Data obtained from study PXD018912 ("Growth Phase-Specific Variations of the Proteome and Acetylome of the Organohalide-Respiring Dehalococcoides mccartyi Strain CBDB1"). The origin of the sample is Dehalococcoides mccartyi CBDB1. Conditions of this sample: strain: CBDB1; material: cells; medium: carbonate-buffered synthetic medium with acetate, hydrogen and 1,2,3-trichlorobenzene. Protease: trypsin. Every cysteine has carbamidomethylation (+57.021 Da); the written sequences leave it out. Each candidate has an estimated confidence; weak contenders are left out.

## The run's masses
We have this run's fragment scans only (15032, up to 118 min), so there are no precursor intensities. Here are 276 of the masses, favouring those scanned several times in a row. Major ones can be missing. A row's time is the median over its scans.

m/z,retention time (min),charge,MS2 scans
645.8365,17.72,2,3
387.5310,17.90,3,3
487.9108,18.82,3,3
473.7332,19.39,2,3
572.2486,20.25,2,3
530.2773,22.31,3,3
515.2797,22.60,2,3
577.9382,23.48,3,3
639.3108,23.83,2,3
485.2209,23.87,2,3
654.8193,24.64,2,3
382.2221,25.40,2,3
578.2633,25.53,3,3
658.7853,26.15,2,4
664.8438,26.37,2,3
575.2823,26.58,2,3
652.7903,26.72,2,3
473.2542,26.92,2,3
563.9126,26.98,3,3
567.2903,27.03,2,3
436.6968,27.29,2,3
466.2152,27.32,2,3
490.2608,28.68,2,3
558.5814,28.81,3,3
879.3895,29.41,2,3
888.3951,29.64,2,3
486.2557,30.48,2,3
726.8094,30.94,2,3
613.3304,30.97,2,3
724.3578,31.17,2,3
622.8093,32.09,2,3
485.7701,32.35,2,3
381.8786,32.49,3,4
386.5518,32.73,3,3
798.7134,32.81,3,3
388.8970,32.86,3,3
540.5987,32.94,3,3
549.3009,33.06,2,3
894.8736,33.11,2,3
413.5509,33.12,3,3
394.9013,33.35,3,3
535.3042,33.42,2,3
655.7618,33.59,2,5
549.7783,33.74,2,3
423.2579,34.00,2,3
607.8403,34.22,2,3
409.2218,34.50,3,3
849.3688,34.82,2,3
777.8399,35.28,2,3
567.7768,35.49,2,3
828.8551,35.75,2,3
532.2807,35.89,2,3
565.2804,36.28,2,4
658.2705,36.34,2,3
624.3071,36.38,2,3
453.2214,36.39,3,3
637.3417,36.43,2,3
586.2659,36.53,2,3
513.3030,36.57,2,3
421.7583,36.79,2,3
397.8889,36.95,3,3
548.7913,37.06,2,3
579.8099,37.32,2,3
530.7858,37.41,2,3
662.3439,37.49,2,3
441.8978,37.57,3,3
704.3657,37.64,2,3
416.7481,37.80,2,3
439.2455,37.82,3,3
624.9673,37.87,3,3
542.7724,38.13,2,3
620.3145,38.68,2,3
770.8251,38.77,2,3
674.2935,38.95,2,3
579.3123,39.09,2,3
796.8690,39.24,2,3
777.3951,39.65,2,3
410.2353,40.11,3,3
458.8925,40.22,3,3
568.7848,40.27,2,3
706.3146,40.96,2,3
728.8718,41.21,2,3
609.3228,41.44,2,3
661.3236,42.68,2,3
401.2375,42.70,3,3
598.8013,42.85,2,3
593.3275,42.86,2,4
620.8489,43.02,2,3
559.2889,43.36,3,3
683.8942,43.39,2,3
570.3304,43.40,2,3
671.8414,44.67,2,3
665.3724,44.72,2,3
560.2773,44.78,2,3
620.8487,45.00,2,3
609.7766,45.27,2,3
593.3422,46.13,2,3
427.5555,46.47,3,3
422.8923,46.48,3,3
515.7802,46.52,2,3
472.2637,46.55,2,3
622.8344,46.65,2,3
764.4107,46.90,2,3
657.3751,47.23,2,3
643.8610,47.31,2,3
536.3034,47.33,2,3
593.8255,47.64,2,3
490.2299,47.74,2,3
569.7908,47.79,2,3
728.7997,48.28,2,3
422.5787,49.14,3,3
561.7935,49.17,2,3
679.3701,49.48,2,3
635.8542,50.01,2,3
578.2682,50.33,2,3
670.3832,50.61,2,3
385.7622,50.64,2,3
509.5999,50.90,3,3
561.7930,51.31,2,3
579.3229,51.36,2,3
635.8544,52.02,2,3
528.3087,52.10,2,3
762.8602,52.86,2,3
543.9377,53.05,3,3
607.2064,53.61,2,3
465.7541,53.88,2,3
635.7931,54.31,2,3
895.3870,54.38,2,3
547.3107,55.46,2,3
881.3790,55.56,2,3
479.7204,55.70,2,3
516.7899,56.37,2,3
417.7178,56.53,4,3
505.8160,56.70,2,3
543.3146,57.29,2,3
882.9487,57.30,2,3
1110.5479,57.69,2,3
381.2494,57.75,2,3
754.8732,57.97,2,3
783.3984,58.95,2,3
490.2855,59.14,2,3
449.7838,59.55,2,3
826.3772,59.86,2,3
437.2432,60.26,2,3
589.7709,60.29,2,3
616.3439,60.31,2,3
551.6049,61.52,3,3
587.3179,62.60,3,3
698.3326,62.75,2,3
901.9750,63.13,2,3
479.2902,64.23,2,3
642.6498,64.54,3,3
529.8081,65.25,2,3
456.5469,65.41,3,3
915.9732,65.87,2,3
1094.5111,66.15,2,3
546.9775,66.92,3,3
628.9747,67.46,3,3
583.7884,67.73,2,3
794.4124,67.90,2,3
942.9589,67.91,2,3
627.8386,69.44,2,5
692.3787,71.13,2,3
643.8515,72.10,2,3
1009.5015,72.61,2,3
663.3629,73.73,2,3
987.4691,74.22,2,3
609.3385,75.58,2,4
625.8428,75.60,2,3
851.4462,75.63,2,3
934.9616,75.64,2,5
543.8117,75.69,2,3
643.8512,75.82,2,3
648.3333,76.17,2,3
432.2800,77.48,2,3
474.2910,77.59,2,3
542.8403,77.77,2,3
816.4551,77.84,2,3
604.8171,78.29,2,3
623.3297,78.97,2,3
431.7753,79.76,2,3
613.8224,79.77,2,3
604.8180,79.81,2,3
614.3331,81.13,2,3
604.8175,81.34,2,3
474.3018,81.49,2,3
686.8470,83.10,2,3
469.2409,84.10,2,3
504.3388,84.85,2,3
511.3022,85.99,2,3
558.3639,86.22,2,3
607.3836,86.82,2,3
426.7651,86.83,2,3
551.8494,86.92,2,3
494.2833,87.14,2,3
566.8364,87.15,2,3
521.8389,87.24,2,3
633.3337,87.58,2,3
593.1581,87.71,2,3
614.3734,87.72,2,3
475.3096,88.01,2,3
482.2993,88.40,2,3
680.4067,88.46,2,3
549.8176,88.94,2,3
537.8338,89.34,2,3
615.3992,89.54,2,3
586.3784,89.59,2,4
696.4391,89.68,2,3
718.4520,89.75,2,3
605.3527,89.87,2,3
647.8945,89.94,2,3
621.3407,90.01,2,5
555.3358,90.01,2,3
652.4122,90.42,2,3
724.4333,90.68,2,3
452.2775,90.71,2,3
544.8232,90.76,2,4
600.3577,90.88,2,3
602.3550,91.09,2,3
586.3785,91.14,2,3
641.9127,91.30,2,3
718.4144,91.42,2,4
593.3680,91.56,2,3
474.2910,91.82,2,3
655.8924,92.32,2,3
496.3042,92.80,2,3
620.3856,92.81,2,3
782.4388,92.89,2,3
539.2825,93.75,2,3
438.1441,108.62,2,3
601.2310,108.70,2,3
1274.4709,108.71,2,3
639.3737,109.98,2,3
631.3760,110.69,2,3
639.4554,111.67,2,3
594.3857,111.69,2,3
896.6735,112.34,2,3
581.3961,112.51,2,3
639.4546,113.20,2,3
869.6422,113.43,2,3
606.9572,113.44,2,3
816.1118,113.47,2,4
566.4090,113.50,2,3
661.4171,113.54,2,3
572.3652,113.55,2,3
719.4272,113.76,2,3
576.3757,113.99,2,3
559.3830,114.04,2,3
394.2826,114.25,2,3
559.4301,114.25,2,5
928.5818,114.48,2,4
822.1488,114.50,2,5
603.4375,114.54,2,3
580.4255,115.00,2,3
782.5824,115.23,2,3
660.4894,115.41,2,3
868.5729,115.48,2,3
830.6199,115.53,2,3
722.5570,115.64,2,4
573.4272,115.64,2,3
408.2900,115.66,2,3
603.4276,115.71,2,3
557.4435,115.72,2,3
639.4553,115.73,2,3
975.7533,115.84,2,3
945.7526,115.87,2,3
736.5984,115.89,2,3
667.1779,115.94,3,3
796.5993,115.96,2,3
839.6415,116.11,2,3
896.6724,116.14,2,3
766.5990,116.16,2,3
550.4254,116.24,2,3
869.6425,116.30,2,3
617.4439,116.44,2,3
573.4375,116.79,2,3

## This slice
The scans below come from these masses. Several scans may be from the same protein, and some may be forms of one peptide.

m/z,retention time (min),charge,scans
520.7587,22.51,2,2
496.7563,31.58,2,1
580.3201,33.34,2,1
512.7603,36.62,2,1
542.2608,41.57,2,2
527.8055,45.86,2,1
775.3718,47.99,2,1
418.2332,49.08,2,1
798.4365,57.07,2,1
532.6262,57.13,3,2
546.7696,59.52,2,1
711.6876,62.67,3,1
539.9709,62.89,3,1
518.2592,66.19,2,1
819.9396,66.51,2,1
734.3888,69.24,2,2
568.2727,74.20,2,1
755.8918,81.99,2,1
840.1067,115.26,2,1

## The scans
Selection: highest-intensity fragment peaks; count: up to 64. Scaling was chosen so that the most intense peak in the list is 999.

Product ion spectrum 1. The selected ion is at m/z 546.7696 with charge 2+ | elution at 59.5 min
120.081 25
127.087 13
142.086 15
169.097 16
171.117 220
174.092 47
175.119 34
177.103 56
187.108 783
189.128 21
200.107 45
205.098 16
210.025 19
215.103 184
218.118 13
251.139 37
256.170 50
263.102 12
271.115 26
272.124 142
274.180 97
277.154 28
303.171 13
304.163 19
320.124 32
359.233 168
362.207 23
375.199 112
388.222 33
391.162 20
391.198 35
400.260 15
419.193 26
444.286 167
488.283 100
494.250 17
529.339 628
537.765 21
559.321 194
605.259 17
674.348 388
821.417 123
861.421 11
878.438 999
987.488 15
Putative IDs:
1. DVGFDAIAER - near certain, 99%
Matched peaks:
m/z 175.119: y1
m/z 304.163: y2
m/z 375.199: y3
m/z 488.283: y4
m/z 559.321: y5
m/z 674.348: y6
m/z 821.417: y7
m/z 878.438: y8
m/z 215.103: b2
m/z 272.124: b3
m/z 419.193: b4
m/z 605.259: b6
m/z 187.108: a2
m/z 391.198: a4
m/z 537.765: precursor-H2O^2+
m/z 177.103: int(GF-CO)
m/z 205.098: int(GF)
m/z 263.102: int(FD)
m/z 320.124: int(GFD)
m/z 391.162: int(GFDA)
m/z 120.081: immonium F

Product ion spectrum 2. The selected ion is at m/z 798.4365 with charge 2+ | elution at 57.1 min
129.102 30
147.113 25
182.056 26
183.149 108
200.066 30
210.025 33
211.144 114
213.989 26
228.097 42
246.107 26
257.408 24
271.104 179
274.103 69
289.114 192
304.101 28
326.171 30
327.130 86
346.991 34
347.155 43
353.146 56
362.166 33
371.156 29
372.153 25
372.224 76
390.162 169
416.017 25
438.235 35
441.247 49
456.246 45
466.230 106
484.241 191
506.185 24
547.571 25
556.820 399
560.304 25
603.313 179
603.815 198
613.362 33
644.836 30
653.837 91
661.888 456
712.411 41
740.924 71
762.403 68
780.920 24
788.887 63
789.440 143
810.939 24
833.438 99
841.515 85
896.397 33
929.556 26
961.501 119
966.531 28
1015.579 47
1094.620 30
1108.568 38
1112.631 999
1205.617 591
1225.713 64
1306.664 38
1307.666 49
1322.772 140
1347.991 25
Putative IDs:
1. DGTPLPSSPENILKK - near certain, 99%
Matched peaks:
m/z 147.113: y1
m/z 841.515: y7
m/z 1015.579: y9
m/z 1112.631: y10
m/z 556.820: y10^2+
m/z 1225.713: y11
m/z 613.362: y11^2+
m/z 1322.772: y12
m/z 661.888: y12^2+
m/z 712.411: y13^2+
m/z 740.924: y14^2+
m/z 274.103: b3
m/z 371.156: b4
m/z 484.241: b5
m/z 129.102: y1-H2O
m/z 1094.620: y10-H2O
m/z 353.146: b4-H2O
m/z 466.230: b5-H2O
m/z 246.107: a3
m/z 456.246: a5
m/z 183.149: int(PL-CO)
m/z 211.144: int(PL)

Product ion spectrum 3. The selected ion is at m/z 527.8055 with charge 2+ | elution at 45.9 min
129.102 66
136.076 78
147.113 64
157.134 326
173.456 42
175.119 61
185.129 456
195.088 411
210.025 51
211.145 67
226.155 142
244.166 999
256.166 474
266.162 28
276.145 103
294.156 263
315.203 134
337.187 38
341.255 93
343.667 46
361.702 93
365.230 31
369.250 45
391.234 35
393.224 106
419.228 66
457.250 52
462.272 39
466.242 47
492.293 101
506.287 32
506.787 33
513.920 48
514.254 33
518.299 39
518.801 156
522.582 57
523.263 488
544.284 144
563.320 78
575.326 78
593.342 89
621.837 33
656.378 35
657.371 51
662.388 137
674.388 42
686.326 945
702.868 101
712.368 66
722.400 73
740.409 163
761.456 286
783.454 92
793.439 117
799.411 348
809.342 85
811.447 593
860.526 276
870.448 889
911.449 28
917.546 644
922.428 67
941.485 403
Putative IDs:
1. HGVVVTFAPK - near certain, 99%
Matched peaks:
m/z 147.113: y1
m/z 244.166: y2
m/z 315.203: y3
m/z 462.272: y4
m/z 563.320: y5
m/z 662.388: y6
m/z 761.456: y7
m/z 860.526: y8
m/z 917.546: y9
m/z 195.088: b2
m/z 294.156: b3
m/z 393.224: b4
m/z 492.293: b5
m/z 593.342: b6
m/z 740.409: b7
m/z 811.447: b8
m/z 129.102: y1-H2O
m/z 226.155: y2-H2O
m/z 276.145: b3-H2O
m/z 575.326: b6-H2O
m/z 722.400: b7-H2O
m/z 361.702: b7-H2O^2+
m/z 793.439: b8-H2O
m/z 266.162: a3
m/z 365.230: a4
m/z 783.454: a8
m/z 518.801: precursor-H2O^2+
m/z 419.228: int(VTFA)
Further peaks fit a co-eluting peptide: IAALYGYQR, 2+, precursor 527.79. Ions: y1 175.119, b2 185.129, b3 256.166, b4 369.250, y3 466.242, y4 523.263, y5 686.326, y6 799.411, y7 870.448, y8 941.485

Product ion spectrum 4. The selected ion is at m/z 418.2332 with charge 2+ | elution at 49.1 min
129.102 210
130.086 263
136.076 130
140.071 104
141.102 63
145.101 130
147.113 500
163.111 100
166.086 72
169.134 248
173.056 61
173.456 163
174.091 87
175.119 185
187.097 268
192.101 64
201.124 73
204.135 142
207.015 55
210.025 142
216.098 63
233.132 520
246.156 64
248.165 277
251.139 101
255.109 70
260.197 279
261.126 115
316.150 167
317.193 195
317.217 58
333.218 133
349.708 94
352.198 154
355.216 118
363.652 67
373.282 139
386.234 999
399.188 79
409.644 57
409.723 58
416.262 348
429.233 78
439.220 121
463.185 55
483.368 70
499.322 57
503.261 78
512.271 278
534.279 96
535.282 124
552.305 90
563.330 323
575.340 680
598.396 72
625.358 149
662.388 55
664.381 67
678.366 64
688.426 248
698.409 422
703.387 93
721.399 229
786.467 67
Putative IDs:
1. M(+15.99)LSDILK - very likely, 85%
2. none of these - long shot, 15%
Matched peaks:
m/z 147.113: y1
m/z 260.197: y2
m/z 373.282: y3
m/z 575.340: y5
m/z 688.426: y6
m/z 261.126: b2
m/z 463.185: b4
m/z 129.102: y1-H2O
m/z 130.086: y1-NH3
m/z 399.188: b4-CH4SO
m/z 512.271: b5-CH4SO
m/z 625.358: b6-CH4SO
m/z 233.132: a2
m/z 386.234: precursor-CH4SO^2+
m/z 409.723: precursor-NH3^2+
m/z 316.150: int(LSD)
m/z 429.233: int(LSDI)

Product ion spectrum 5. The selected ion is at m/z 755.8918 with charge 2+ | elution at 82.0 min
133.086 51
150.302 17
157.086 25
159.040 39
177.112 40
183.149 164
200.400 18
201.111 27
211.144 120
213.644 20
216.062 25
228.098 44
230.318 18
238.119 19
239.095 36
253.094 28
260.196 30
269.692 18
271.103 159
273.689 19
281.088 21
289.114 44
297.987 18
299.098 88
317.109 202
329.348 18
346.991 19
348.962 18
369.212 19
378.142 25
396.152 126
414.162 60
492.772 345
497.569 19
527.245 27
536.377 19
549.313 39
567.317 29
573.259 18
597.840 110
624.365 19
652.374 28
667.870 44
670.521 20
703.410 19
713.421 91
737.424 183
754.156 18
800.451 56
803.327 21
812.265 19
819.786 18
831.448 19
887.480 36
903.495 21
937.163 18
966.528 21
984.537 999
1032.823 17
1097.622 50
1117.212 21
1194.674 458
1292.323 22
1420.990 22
Putative IDs:
1. (+43.01)-DGTPLPSSPENILK - very likely, 90%
Matched peaks:
m/z 260.196: y2
m/z 713.421: y6
m/z 800.451: y7
m/z 887.480: y8
m/z 984.537: y9
m/z 492.772: y9^2+
m/z 1097.622: y10
m/z 549.313: y10^2+
m/z 1194.674: y11
m/z 597.840: y11^2+
m/z 159.040: b1
m/z 216.062: b2
m/z 317.109: b3
m/z 414.162: b4
m/z 527.245: b5
m/z 966.528: y9-H2O
m/z 667.870: y13-H2O^2+
m/z 299.098: b3-H2O
m/z 396.152: b4-H2O
m/z 289.114: a3
m/z 183.149: int(PL-CO)
m/z 211.144: int(PL)
m/z 369.212: int(GTPL)
m/z 567.317: int(PENIL)

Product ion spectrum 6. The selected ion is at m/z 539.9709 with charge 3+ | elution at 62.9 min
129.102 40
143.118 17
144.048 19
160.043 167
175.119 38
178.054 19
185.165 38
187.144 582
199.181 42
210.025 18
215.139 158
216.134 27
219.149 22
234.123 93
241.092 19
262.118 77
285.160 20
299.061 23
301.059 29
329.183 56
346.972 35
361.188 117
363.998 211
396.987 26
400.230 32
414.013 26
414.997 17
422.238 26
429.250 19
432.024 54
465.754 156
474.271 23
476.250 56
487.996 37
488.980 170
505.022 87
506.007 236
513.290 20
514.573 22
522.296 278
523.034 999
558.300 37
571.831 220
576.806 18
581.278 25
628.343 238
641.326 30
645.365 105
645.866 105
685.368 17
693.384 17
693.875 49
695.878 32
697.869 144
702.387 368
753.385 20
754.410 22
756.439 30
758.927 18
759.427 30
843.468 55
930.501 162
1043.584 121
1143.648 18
Putative IDs:
1. TLNFVISSKPQLDR - near certain, 99%
Matched peaks:
m/z 175.119: y1
m/z 628.343: y5
m/z 756.439: y6
m/z 843.468: y7
m/z 422.238: y7^2+
m/z 930.501: y8
m/z 465.754: y8^2+
m/z 1043.584: y9
m/z 522.296: y9^2+
m/z 571.831: y10^2+
m/z 645.365: y11^2+
m/z 702.387: y12^2+
m/z 758.927: y13^2+
m/z 215.139: b2
m/z 329.183: b3
m/z 476.250: b4
m/z 513.290: y9-H2O^2+
m/z 693.384: y12-H2O^2+
m/z 693.875: y12-NH3^2+
m/z 187.144: a2
m/z 216.134: int(SK)
m/z 234.123: int(NF-CO)
m/z 262.118: int(NF)
m/z 361.188: int(NFV)
m/z 474.271: int(LNFV)
m/z 645.866: y11^2+ M+1
m/z 759.427: y13^2+ M+1

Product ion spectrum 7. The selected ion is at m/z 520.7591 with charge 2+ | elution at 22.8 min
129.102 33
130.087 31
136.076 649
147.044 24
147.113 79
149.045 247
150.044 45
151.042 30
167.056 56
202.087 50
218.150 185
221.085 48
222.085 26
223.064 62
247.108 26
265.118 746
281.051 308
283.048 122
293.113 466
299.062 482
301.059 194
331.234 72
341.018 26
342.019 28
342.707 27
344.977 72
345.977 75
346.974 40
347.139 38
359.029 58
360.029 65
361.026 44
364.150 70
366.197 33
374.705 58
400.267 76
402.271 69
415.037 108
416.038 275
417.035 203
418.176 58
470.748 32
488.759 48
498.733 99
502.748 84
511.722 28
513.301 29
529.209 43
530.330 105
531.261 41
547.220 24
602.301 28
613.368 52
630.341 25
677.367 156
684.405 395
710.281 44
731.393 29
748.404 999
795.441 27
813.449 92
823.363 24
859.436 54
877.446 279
Putative IDs:
1. YEAM(+15.99)QAIAK - near certain, 99%
Matched peaks:
m/z 147.113: y1
m/z 218.150: y2
m/z 331.234: y3
m/z 402.271: y4
m/z 530.330: y5
m/z 677.367: y6
m/z 748.404: y7
m/z 374.705: y7^2+
m/z 877.446: y8
m/z 293.113: b2
m/z 364.150: b3
m/z 710.281: b6
m/z 823.363: b7
m/z 129.102: y1-H2O
m/z 130.087: y1-NH3
m/z 513.301: y5-NH3
m/z 613.368: y6-CH4SO
m/z 684.405: y7-CH4SO
m/z 342.707: y7-CH4SO^2+
m/z 813.449: y8-CH4SO
m/z 859.436: y8-H2O
m/z 265.118: a2
m/z 488.759: precursor-CH4SO^2+
m/z 347.139: int(AM(+15.99)Q)
m/z 418.176: int(AM(+15.99)QA)
m/z 136.076: immonium Y

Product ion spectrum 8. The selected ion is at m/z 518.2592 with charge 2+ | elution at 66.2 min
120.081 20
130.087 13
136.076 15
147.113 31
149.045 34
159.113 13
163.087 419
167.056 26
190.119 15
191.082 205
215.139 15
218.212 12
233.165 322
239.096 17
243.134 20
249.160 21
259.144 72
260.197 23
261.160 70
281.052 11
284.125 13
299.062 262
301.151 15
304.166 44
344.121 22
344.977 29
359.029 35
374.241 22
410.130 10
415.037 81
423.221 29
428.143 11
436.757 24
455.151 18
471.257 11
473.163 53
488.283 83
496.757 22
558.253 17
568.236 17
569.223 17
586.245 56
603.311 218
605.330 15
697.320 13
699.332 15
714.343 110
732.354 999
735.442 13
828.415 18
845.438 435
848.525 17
Putative IDs:
1. (+43.01)-FIEDNNIK - very likely, 85%
2. none of these - long shot, 15%
Matched peaks:
m/z 147.113: y1
m/z 260.197: y2
m/z 374.241: y3
m/z 488.283: y4
m/z 603.311: y5
m/z 732.354: y6
m/z 845.438: y7
m/z 423.221: y7^2+
m/z 191.082: b1
m/z 304.166: b2
m/z 130.087: y1-NH3
m/z 471.257: y4-NH3
m/z 714.343: y6-H2O
m/z 828.415: y7-NH3
m/z 163.087: a1
m/z 215.139: int(IE-CO)
m/z 243.134: int(IE)
m/z 344.121: int(DNN)
m/z 473.163: int(EDNN)
m/z 120.081: immonium F

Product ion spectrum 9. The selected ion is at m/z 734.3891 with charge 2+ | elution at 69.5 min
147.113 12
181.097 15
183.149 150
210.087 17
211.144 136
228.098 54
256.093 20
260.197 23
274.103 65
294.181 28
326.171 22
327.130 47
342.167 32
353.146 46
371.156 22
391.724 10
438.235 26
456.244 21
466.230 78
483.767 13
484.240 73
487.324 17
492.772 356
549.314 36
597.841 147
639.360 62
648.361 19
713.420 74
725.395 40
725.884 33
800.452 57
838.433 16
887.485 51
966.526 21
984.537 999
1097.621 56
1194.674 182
Relative to scan 5, the neutral mass is about 43.01 Da lighter. The peaks in common include that scan's y7, y8, y9, y9^2+, y10, y10^2+, y11 and y11^2+. Shifted by that mass: scan 5's b3 to 274.103, b4 to 371.156, b5 to 484.240.
Putative IDs:
1. DGTPLPSSPENILK - near certain, 99%
Matched peaks:
m/z 147.113: y1
m/z 260.197: y2
m/z 487.324: y4
m/z 713.420: y6
m/z 800.452: y7
m/z 887.485: y8
m/z 984.537: y9
m/z 492.772: y9^2+
m/z 1097.621: y10
m/z 549.314: y10^2+
m/z 1194.674: y11
m/z 597.841: y11^2+
m/z 648.361: y12^2+
m/z 274.103: b3
m/z 371.156: b4
m/z 484.240: b5
m/z 391.724: y7-H2O^2+
m/z 966.526: y9-H2O
m/z 483.767: y9-H2O^2+
m/z 639.360: y12-H2O^2+
m/z 256.093: b3-H2O
m/z 353.146: b4-H2O
m/z 466.230: b5-H2O
m/z 456.244: a5
m/z 183.149: int(PL-CO)
m/z 211.144: int(PL)

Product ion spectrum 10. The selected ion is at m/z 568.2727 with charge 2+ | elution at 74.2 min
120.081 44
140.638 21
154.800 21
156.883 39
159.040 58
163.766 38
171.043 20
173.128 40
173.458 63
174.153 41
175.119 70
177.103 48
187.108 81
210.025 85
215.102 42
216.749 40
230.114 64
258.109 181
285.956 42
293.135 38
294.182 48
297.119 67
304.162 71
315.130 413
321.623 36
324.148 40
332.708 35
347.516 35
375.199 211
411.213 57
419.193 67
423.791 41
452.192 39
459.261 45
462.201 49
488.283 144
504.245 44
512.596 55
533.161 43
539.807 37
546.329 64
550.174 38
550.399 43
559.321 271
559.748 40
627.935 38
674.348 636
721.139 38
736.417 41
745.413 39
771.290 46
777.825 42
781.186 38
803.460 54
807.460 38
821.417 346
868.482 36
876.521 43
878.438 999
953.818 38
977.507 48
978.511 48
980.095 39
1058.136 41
Relative to scan 1, the neutral mass is about 43.01 Da heavier. Shared peaks include scan 1's y1, y2, y3, y4, y5, y6, y7 and y8. Shifted by that mass: that scan's b2 to 258.109, b3 to 315.130, b4 to 462.201.
Putative IDs:
1. (+43.01)-DVGFDAIAER - very likely, 85%
2. none of these - long shot, 15%
Matched peaks:
m/z 175.119: y1
m/z 304.162: y2
m/z 375.199: y3
m/z 488.283: y4
m/z 559.321: y5
m/z 674.348: y6
m/z 821.417: y7
m/z 411.213: y7^2+
m/z 878.438: y8
m/z 977.507: y9
m/z 159.040: b1
m/z 258.109: b2
m/z 315.130: b3
m/z 462.201: b4
m/z 297.119: b3-H2O
m/z 230.114: a2
m/z 419.193: int(VGFD)
m/z 120.081: immonium F
m/z 978.511: y9 M+1

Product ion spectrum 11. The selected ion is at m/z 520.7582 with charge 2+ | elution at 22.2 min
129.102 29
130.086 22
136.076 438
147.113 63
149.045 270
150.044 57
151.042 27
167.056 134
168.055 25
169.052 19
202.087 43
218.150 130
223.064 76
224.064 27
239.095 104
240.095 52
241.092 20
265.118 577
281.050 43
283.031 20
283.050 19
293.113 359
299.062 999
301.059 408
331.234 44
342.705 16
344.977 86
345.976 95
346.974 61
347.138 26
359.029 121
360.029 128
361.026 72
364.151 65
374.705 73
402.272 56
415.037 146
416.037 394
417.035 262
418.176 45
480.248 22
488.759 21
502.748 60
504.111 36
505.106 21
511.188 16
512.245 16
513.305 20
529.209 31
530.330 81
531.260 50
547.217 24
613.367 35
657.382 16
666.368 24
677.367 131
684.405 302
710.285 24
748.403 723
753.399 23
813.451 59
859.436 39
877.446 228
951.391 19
Same precursor as scan 7. The peaks in common include that scan's y2, y3, y4, y5, y6, y7, y7^2+ and y8.
Putative IDs:
1. YEAM(+15.99)QAIAK - near certain, 99%
Matched peaks:
m/z 147.113: y1
m/z 218.150: y2
m/z 331.234: y3
m/z 402.272: y4
m/z 530.330: y5
m/z 677.367: y6
m/z 748.403: y7
m/z 374.705: y7^2+
m/z 877.446: y8
m/z 293.113: b2
m/z 364.151: b3
m/z 511.188: b4
m/z 710.285: b6
m/z 129.102: y1-H2O
m/z 130.086: y1-NH3
m/z 513.305: y5-NH3
m/z 613.367: y6-CH4SO
m/z 684.405: y7-CH4SO
m/z 342.705: y7-CH4SO^2+
m/z 813.451: y8-CH4SO
m/z 859.436: y8-H2O
m/z 265.118: a2
m/z 488.759: precursor-CH4SO^2+
m/z 512.245: precursor-NH3^2+
m/z 347.138: int(AM(+15.99)Q)
m/z 418.176: int(AM(+15.99)QA)
m/z 136.076: immonium Y

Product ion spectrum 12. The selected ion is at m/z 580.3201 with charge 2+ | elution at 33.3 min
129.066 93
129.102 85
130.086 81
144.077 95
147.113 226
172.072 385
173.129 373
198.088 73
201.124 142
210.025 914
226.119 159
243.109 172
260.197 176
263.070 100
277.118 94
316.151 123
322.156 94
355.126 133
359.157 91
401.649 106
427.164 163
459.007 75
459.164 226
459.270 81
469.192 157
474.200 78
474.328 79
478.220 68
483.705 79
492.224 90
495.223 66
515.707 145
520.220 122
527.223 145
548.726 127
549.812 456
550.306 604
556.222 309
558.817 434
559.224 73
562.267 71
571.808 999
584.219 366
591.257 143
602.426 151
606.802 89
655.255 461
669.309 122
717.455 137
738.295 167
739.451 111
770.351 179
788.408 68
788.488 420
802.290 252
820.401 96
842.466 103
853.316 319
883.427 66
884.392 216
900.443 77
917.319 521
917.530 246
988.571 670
Putative IDs:
1. (+43.01)-QAEADKTILK - very likely, 85%
2. none of these - long shot, 15%
Matched peaks:
m/z 147.113: y1
m/z 260.197: y2
m/z 474.328: y4
m/z 602.426: y5
m/z 717.455: y6
m/z 788.488: y7
m/z 917.530: y8
m/z 459.270: y8^2+
m/z 988.571: y9
m/z 172.072: b1
m/z 243.109: b2
m/z 900.443: b8
m/z 129.102: y1-H2O
m/z 130.086: y1-NH3
m/z 355.126: b3-NH3
m/z 883.427: b8-NH3
m/z 144.077: a1
m/z 571.808: precursor-NH3^2+

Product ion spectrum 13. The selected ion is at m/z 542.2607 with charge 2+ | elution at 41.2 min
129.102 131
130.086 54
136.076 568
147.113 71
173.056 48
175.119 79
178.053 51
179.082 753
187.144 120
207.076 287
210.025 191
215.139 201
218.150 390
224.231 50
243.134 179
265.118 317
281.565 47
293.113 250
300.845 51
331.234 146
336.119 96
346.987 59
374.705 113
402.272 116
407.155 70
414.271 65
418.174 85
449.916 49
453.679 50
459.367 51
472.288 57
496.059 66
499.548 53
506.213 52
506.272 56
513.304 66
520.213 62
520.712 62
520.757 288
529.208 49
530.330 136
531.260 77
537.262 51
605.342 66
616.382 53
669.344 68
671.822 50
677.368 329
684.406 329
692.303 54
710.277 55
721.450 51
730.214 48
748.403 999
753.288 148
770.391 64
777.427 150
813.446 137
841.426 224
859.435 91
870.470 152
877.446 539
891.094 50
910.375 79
Against scan 7, this peptide measures about 43.00 Da heavier. Recurring here: that scan's y2, y3, y4, y5, y6, y7, y7^2+ and y8. Moved by the same mass: that scan's b2 to 336.119, b3 to 407.155, b6 to 753.288.
Putative IDs:
1. (+43.01)-YEAM(+15.99)QAIAK - very likely, 85%
2. none of these - long shot, 15%
Matched peaks:
m/z 147.113: y1
m/z 218.150: y2
m/z 331.234: y3
m/z 402.272: y4
m/z 530.330: y5
m/z 677.368: y6
m/z 748.403: y7
m/z 374.705: y7^2+
m/z 877.446: y8
m/z 207.076: b1
m/z 336.119: b2
m/z 407.155: b3
m/z 753.288: b6
m/z 129.102: y1-H2O
m/z 130.086: y1-NH3
m/z 513.304: y5-NH3
m/z 684.406: y7-CH4SO
m/z 813.446: y8-CH4SO
m/z 859.435: y8-H2O
m/z 179.082: a1
m/z 418.174: int(AM(+15.99)QA)
m/z 136.076: immonium Y

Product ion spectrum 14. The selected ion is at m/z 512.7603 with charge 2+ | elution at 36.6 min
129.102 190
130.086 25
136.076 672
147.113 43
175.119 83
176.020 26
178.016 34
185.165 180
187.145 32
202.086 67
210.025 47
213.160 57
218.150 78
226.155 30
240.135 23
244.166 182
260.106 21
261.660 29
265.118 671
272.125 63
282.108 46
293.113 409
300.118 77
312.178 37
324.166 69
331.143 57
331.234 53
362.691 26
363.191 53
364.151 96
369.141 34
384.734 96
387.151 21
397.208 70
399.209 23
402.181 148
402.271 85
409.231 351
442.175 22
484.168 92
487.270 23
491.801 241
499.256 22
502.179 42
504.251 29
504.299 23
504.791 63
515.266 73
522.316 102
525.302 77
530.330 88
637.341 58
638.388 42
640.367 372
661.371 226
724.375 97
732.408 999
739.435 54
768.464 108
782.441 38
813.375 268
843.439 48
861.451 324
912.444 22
Compared with scan 11, the neutral mass is about 16.00 Da lighter. Shared peaks include scan 11's b2, b3, y1, y2, y3, y4 and y5. Shifted by that mass: that scan's y6 to 661.371, y7 to 732.408, y8 to 861.451.
Putative IDs:
1. YEAMQAIAK - near certain, 99%
Matched peaks:
m/z 147.113: y1
m/z 218.150: y2
m/z 331.234: y3
m/z 402.271: y4
m/z 530.330: y5
m/z 661.371: y6
m/z 732.408: y7
m/z 861.451: y8
m/z 293.113: b2
m/z 364.151: b3
m/z 129.102: y1-H2O
m/z 130.086: y1-NH3
m/z 843.439: y8-H2O
m/z 265.118: a2
m/z 504.251: precursor-NH3^2+
m/z 260.106: int(MQ)
m/z 331.143: int(AMQ)
m/z 402.181: int(AMQA)
m/z 136.076: immonium Y

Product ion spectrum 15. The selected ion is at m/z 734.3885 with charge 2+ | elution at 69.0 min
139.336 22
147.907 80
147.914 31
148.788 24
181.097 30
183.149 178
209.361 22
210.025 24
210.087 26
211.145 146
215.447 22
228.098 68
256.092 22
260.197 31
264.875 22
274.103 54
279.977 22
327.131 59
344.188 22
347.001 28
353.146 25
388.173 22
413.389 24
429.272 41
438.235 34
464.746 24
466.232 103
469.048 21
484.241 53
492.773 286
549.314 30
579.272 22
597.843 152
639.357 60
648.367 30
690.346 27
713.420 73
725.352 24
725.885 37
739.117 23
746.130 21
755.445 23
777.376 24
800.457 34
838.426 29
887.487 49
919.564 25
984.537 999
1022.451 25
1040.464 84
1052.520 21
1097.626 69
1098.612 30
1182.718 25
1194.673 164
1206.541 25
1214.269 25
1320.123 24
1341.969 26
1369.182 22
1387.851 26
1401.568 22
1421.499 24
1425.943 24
Same precursor as scan 9. The peaks in common include scan 9's y8, y9, y9^2+, y10, y10^2+, y11, y11^2+ and y12^2+.
Putative IDs:
1. DGTPLPSSPENILK - near certain, 99%
Matched peaks:
m/z 260.197: y2
m/z 713.420: y6
m/z 800.457: y7
m/z 887.487: y8
m/z 984.537: y9
m/z 492.773: y9^2+
m/z 1097.626: y10
m/z 549.314: y10^2+
m/z 1194.673: y11
m/z 597.843: y11^2+
m/z 648.367: y12^2+
m/z 274.103: b3
m/z 484.241: b5
m/z 639.357: y12-H2O^2+
m/z 256.092: b3-H2O
m/z 353.146: b4-H2O
m/z 466.232: b5-H2O
m/z 725.885: precursor-NH3^2+
m/z 183.149: int(PL-CO)
m/z 211.145: int(PL)

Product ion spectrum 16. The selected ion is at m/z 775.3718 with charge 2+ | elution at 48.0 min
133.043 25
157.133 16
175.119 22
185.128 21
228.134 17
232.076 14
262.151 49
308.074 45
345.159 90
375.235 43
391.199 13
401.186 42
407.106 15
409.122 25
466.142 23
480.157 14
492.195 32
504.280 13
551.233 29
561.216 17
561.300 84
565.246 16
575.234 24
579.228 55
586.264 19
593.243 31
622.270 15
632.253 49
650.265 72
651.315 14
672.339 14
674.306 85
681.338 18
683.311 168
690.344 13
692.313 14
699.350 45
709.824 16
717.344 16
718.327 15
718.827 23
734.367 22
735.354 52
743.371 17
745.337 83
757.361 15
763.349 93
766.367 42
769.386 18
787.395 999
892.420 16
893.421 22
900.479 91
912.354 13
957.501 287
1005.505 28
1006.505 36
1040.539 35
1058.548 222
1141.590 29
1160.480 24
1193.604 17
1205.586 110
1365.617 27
Putative IDs:
1. LACM(+15.99)TGLPEGEISR - near certain, 99%
Matched peaks:
m/z 175.119: y1
m/z 262.151: y2
m/z 375.235: y3
m/z 504.280: y4
m/z 561.300: y5
m/z 690.344: y6
m/z 787.395: y7
m/z 900.479: y8
m/z 957.501: y9
m/z 1058.548: y10
m/z 1205.586: y11
m/z 1365.617: y12
m/z 683.311: y12^2+
m/z 718.827: y13^2+
m/z 185.128: b2
m/z 345.159: b3
m/z 492.195: b4
m/z 593.243: b5
m/z 650.265: b6
m/z 763.349: b7
m/z 769.386: y7-H2O
m/z 1040.539: y10-H2O
m/z 1141.590: y11-CH4SO
m/z 651.315: y12-CH4SO^2+
m/z 674.306: y12-H2O^2+
m/z 709.824: y13-H2O^2+
m/z 575.234: b5-H2O
m/z 586.264: b6-CH4SO
m/z 632.253: b6-H2O
m/z 699.350: b7-CH4SO
m/z 745.337: b7-H2O
m/z 157.133: a2
m/z 565.246: a5
m/z 622.270: a6
m/z 735.354: a7
m/z 743.371: precursor-CH4SO^2+
m/z 766.367: precursor-H2O^2+
m/z 232.076: int(AC)
m/z 308.074: int(CM(+15.99))
m/z 409.122: int(CM(+15.99)T)
m/z 466.142: int(CM(+15.99)TG)
m/z 480.157: int(ACM(+15.99)T)
m/z 133.043: immonium C(cam)

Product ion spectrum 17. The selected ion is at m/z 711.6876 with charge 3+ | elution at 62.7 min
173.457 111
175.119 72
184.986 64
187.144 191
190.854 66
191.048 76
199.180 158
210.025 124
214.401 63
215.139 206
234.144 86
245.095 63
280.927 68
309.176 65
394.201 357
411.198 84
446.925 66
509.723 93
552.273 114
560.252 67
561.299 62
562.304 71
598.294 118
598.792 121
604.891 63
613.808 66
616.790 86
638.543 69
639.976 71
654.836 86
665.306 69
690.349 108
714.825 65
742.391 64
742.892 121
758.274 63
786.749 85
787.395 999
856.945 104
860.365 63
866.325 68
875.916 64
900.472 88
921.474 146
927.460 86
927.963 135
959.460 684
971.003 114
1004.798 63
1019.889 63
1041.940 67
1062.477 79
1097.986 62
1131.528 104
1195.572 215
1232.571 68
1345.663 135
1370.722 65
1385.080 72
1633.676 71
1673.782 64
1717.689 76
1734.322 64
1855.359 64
Putative IDs:
1. ITPDRLACM(+15.99)TGLPEGEISR with an M+1 precursor - very likely, 90%
Matched peaks:
m/z 175.119: y1
m/z 561.299: y5
m/z 690.349: y6
m/z 787.395: y7
m/z 394.201: y7^2+
m/z 900.472: y8
m/z 959.460: y17^2+
m/z 639.976: y17^3+
m/z 215.139: b2
m/z 927.460: b8
m/z 1232.571: b11
m/z 616.790: b11^2+
m/z 1345.663: b12
m/z 187.144: a2
m/z 562.304: y5 M+1

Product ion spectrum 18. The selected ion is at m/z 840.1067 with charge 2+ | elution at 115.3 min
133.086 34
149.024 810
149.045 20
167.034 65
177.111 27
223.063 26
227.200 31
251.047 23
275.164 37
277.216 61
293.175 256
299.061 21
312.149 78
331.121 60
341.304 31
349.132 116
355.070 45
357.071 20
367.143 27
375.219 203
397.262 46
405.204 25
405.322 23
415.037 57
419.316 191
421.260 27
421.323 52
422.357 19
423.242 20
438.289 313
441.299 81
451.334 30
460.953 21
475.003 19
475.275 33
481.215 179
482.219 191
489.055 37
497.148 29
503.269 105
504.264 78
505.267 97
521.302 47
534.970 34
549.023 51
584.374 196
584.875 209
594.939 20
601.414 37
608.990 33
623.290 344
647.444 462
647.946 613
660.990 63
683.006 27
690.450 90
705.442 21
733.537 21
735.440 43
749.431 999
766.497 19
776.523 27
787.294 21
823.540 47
Putative IDs: unknown

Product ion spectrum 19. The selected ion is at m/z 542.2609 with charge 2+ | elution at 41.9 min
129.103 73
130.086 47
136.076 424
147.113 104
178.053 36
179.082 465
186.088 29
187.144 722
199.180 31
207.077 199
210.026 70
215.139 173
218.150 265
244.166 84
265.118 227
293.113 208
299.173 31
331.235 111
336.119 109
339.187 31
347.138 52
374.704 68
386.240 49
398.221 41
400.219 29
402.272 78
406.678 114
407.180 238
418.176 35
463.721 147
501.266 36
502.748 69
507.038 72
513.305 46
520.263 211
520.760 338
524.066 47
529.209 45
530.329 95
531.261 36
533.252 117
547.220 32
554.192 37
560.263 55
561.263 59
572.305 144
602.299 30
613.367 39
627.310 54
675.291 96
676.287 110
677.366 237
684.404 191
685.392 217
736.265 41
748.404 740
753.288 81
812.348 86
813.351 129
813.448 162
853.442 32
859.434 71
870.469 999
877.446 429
The same precursor as scan 13. Shared peaks include scan 13's y2, y3, y4, y5, y6, y7, y7^2+ and y8.
Putative IDs:
1. (+43.01)-YEAM(+15.99)QAIAK - likely, 75%
2. none of these - long shot, 25%
Matched peaks:
m/z 147.113: y1
m/z 218.150: y2
m/z 331.235: y3
m/z 402.272: y4
m/z 530.329: y5
m/z 677.366: y6
m/z 339.187: y6^2+
m/z 748.404: y7
m/z 374.704: y7^2+
m/z 877.446: y8
m/z 207.077: b1
m/z 336.119: b2
m/z 554.192: b4
m/z 753.288: b6
m/z 129.103: y1-H2O
m/z 130.086: y1-NH3
m/z 513.305: y5-NH3
m/z 613.367: y6-CH4SO
m/z 684.404: y7-CH4SO
m/z 813.448: y8-CH4SO
m/z 859.434: y8-H2O
m/z 736.265: b6-NH3
m/z 179.082: a1
m/z 533.252: precursor-H2O^2+
m/z 347.138: int(AM(+15.99)Q)
m/z 418.176: int(AM(+15.99)QA)
m/z 136.076: immonium Y

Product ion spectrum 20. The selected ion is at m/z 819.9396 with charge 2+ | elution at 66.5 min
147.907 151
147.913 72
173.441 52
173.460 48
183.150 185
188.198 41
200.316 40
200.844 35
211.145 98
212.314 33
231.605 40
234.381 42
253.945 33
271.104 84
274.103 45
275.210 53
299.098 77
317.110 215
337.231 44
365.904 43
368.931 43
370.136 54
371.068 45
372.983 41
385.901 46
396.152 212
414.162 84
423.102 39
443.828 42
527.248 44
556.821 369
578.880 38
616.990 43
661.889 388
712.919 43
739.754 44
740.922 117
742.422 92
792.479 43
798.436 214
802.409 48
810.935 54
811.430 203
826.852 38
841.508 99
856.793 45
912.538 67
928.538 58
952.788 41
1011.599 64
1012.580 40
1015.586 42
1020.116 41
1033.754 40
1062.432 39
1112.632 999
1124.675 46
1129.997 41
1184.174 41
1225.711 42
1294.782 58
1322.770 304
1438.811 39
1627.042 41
Against scan 2, this peptide measures about 43.01 Da heavier. The peaks in common include that scan's y7, y9, y10, y10^2+, y11, y12, y12^2+ and y14^2+. Moved by the same mass: that scan's b3 to 317.110, b4 to 414.162, b5 to 527.248.
Putative IDs:
1. (+43.01)-DGTPLPSSPENILKK - very likely, 85%
2. none of these - long shot, 15%
Matched peaks:
m/z 275.210: y2
m/z 841.508: y7
m/z 928.538: y8
m/z 1015.586: y9
m/z 1112.632: y10
m/z 556.821: y10^2+
m/z 1225.711: y11
m/z 1322.770: y12
m/z 661.889: y12^2+
m/z 740.922: y14^2+
m/z 317.110: b3
m/z 414.162: b4
m/z 527.248: b5
m/z 299.098: b3-H2O
m/z 396.152: b4-H2O
m/z 810.935: precursor-H2O^2+
m/z 811.430: precursor-NH3^2+
m/z 183.150: int(PL-CO)
m/z 211.145: int(PL)

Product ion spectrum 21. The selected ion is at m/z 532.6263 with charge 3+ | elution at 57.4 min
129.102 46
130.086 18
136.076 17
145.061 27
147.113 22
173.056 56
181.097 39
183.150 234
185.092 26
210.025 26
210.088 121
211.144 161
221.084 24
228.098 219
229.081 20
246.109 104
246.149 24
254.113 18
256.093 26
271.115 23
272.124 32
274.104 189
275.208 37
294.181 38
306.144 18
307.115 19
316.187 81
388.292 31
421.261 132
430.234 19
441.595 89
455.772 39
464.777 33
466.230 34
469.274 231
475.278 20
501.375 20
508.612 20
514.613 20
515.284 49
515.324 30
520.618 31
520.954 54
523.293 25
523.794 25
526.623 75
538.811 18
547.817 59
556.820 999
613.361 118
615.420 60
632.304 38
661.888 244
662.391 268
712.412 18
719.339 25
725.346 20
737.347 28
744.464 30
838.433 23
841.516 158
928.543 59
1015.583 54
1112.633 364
The same neutral mass as scan 2, at another charge and at about the same time. The peaks in common include scan 2's y1, y7, y9, y10, y10^2+, y11^2+, y12^2+ and y13^2+.
Putative IDs:
1. DGTPLPSSPENILKK - near certain, 99%
Matched peaks:
m/z 147.113: y1
m/z 275.208: y2
m/z 388.292: y3
m/z 501.375: y4
m/z 615.420: y5
m/z 744.464: y6
m/z 841.516: y7
m/z 421.261: y7^2+
m/z 928.543: y8
m/z 464.777: y8^2+
m/z 1015.583: y9
m/z 1112.633: y10
m/z 556.820: y10^2+
m/z 613.361: y11^2+
m/z 661.888: y12^2+
m/z 441.595: y12^3+
m/z 712.412: y13^2+
m/z 475.278: y13^3+
m/z 173.056: b2
m/z 274.104: b3
m/z 129.102: y1-H2O
m/z 130.086: y1-NH3
m/z 455.772: y8-H2O^2+
m/z 547.817: y10-H2O^2+
m/z 256.093: b3-H2O
m/z 466.230: b5-H2O
m/z 737.347: b8-H2O
m/z 145.061: a2
m/z 246.109: a3
m/z 526.623: precursor-H2O^3+
m/z 183.150: int(PL-CO)
m/z 185.092: int(PS)
m/z 211.144: int(PL)
m/z 254.113: int(PSS-H2O)
m/z 272.124: int(PSS)
m/z 662.391: y12^2+ M+1

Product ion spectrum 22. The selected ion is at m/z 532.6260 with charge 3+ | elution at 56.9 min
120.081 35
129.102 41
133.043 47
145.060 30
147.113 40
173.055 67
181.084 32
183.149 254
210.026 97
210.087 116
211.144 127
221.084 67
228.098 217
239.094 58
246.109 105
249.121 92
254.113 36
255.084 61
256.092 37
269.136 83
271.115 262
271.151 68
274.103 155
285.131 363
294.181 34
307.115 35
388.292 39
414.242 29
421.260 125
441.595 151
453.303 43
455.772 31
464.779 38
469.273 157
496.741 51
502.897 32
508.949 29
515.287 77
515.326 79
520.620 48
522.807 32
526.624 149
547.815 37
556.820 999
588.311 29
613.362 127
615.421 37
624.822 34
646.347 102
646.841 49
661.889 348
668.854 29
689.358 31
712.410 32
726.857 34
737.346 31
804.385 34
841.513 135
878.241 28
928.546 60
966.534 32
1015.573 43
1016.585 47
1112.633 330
Same precursor as scan 21. The peaks in common include that scan's y8^2+, y9, y10, y10^2+, y11^2+, y12^2+, y12^3+ and y13^2+.
Putative IDs:
1. DGTPLPSSPENILKK - near certain, 99%
Matched peaks:
m/z 147.113: y1
m/z 388.292: y3
m/z 615.421: y5
m/z 841.513: y7
m/z 421.260: y7^2+
m/z 928.546: y8
m/z 464.779: y8^2+
m/z 1015.573: y9
m/z 1112.633: y10
m/z 556.820: y10^2+
m/z 613.362: y11^2+
m/z 661.889: y12^2+
m/z 441.595: y12^3+
m/z 712.410: y13^2+
m/z 173.055: b2
m/z 274.103: b3
m/z 129.102: y1-H2O
m/z 455.772: y8-H2O^2+
m/z 547.815: y10-H2O^2+
m/z 256.092: b3-H2O
m/z 737.346: b8-H2O
m/z 145.060: a2
m/z 246.109: a3
m/z 526.624: precursor-H2O^3+
m/z 183.149: int(PL-CO)
m/z 211.144: int(PL)

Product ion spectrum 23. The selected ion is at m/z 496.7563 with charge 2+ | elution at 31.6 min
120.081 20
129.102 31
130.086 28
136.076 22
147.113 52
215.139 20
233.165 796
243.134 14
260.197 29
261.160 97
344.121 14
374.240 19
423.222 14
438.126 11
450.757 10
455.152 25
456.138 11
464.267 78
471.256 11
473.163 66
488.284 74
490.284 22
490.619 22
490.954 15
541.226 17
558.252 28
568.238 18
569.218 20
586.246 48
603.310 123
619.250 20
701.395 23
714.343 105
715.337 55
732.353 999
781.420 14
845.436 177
Compared with scan 8, the neutral mass is about 43.01 Da lighter. The peaks in common include scan 8's y1, y2, y3, y4, y5, y6, y7 and y7^2+. Moved by the same mass: that scan's b2 to 261.160.
Putative IDs:
1. FIEDNNIK - near certain, 99%
Matched peaks:
m/z 147.113: y1
m/z 260.197: y2
m/z 374.240: y3
m/z 488.284: y4
m/z 603.310: y5
m/z 732.353: y6
m/z 845.436: y7
m/z 423.222: y7^2+
m/z 261.160: b2
m/z 129.102: y1-H2O
m/z 130.086: y1-NH3
m/z 471.256: y4-NH3
m/z 714.343: y6-H2O
m/z 233.165: a2
m/z 215.139: int(IE-CO)
m/z 243.134: int(IE)
m/z 344.121: int(DNN)
m/z 473.163: int(EDNN)
m/z 120.081: immonium F

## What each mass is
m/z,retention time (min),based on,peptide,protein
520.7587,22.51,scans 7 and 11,YEAM(+15.99)QAIAK,glnA
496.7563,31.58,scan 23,FIEDNNIK,glnA
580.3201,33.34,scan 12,(+43.01)-QAEADKTILK,"Transcriptional regulator, AsnC family (A0A916KMZ0)"
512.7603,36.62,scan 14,YEAMQAIAK,glnA
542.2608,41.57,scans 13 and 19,(+43.01)-YEAM(+15.99)QAIAK,glnA
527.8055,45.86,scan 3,HGVVVTFAPK,glnA
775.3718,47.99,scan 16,LACM(+15.99)TGLPEGEISR,"Transcriptional regulator, AsnC family (A0A916KMZ0)"
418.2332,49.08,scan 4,M(+15.99)LSDILK,"Transcriptional regulator, AsnC family (A0A916KMZ0)"
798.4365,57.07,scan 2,DGTPLPSSPENILKK,glnA
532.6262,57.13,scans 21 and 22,DGTPLPSSPENILKK,glnA
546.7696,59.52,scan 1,DVGFDAIAER,"Transcriptional regulator, AsnC family (A0A916KMZ0)"
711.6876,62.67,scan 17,ITPDRLACM(+15.99)TGLPEGEISR with an M+1 precursor,"Transcriptional regulator, AsnC family (A0A916KMZ0)"
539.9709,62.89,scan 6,TLNFVISSKPQLDR,glnA
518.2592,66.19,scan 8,(+43.01)-FIEDNNIK,glnA
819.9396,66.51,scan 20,(+43.01)-DGTPLPSSPENILKK,glnA
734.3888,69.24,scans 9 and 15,DGTPLPSSPENILK,glnA
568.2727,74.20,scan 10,(+43.01)-DVGFDAIAER,"Transcriptional regulator, AsnC family (A0A916KMZ0)"
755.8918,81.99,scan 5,(+43.01)-DGTPLPSSPENILK,glnA
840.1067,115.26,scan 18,unlabelled,-

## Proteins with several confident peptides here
- Scans 1, 4, 10, 12, 16 and 17: 5 peptides of Transcriptional regulator, AsnC family (cbdbA1291, A0A916KMZ0). These scans cover residues 1-7, 15-33, 37-46 and 74-83 of its 160 residues.
- Scans 2, 3, 5, 6, 7, 8, 9, 11, 13, 14, 15, 20, 21, 22 and 23: 6 peptides of glutamine synthetase (glnA, A0A916NW37). These scans cover residues 32-39, 54-67, 121-135, 188-196 and 251-260 of its 501 residues. Scan 19 may belong here too.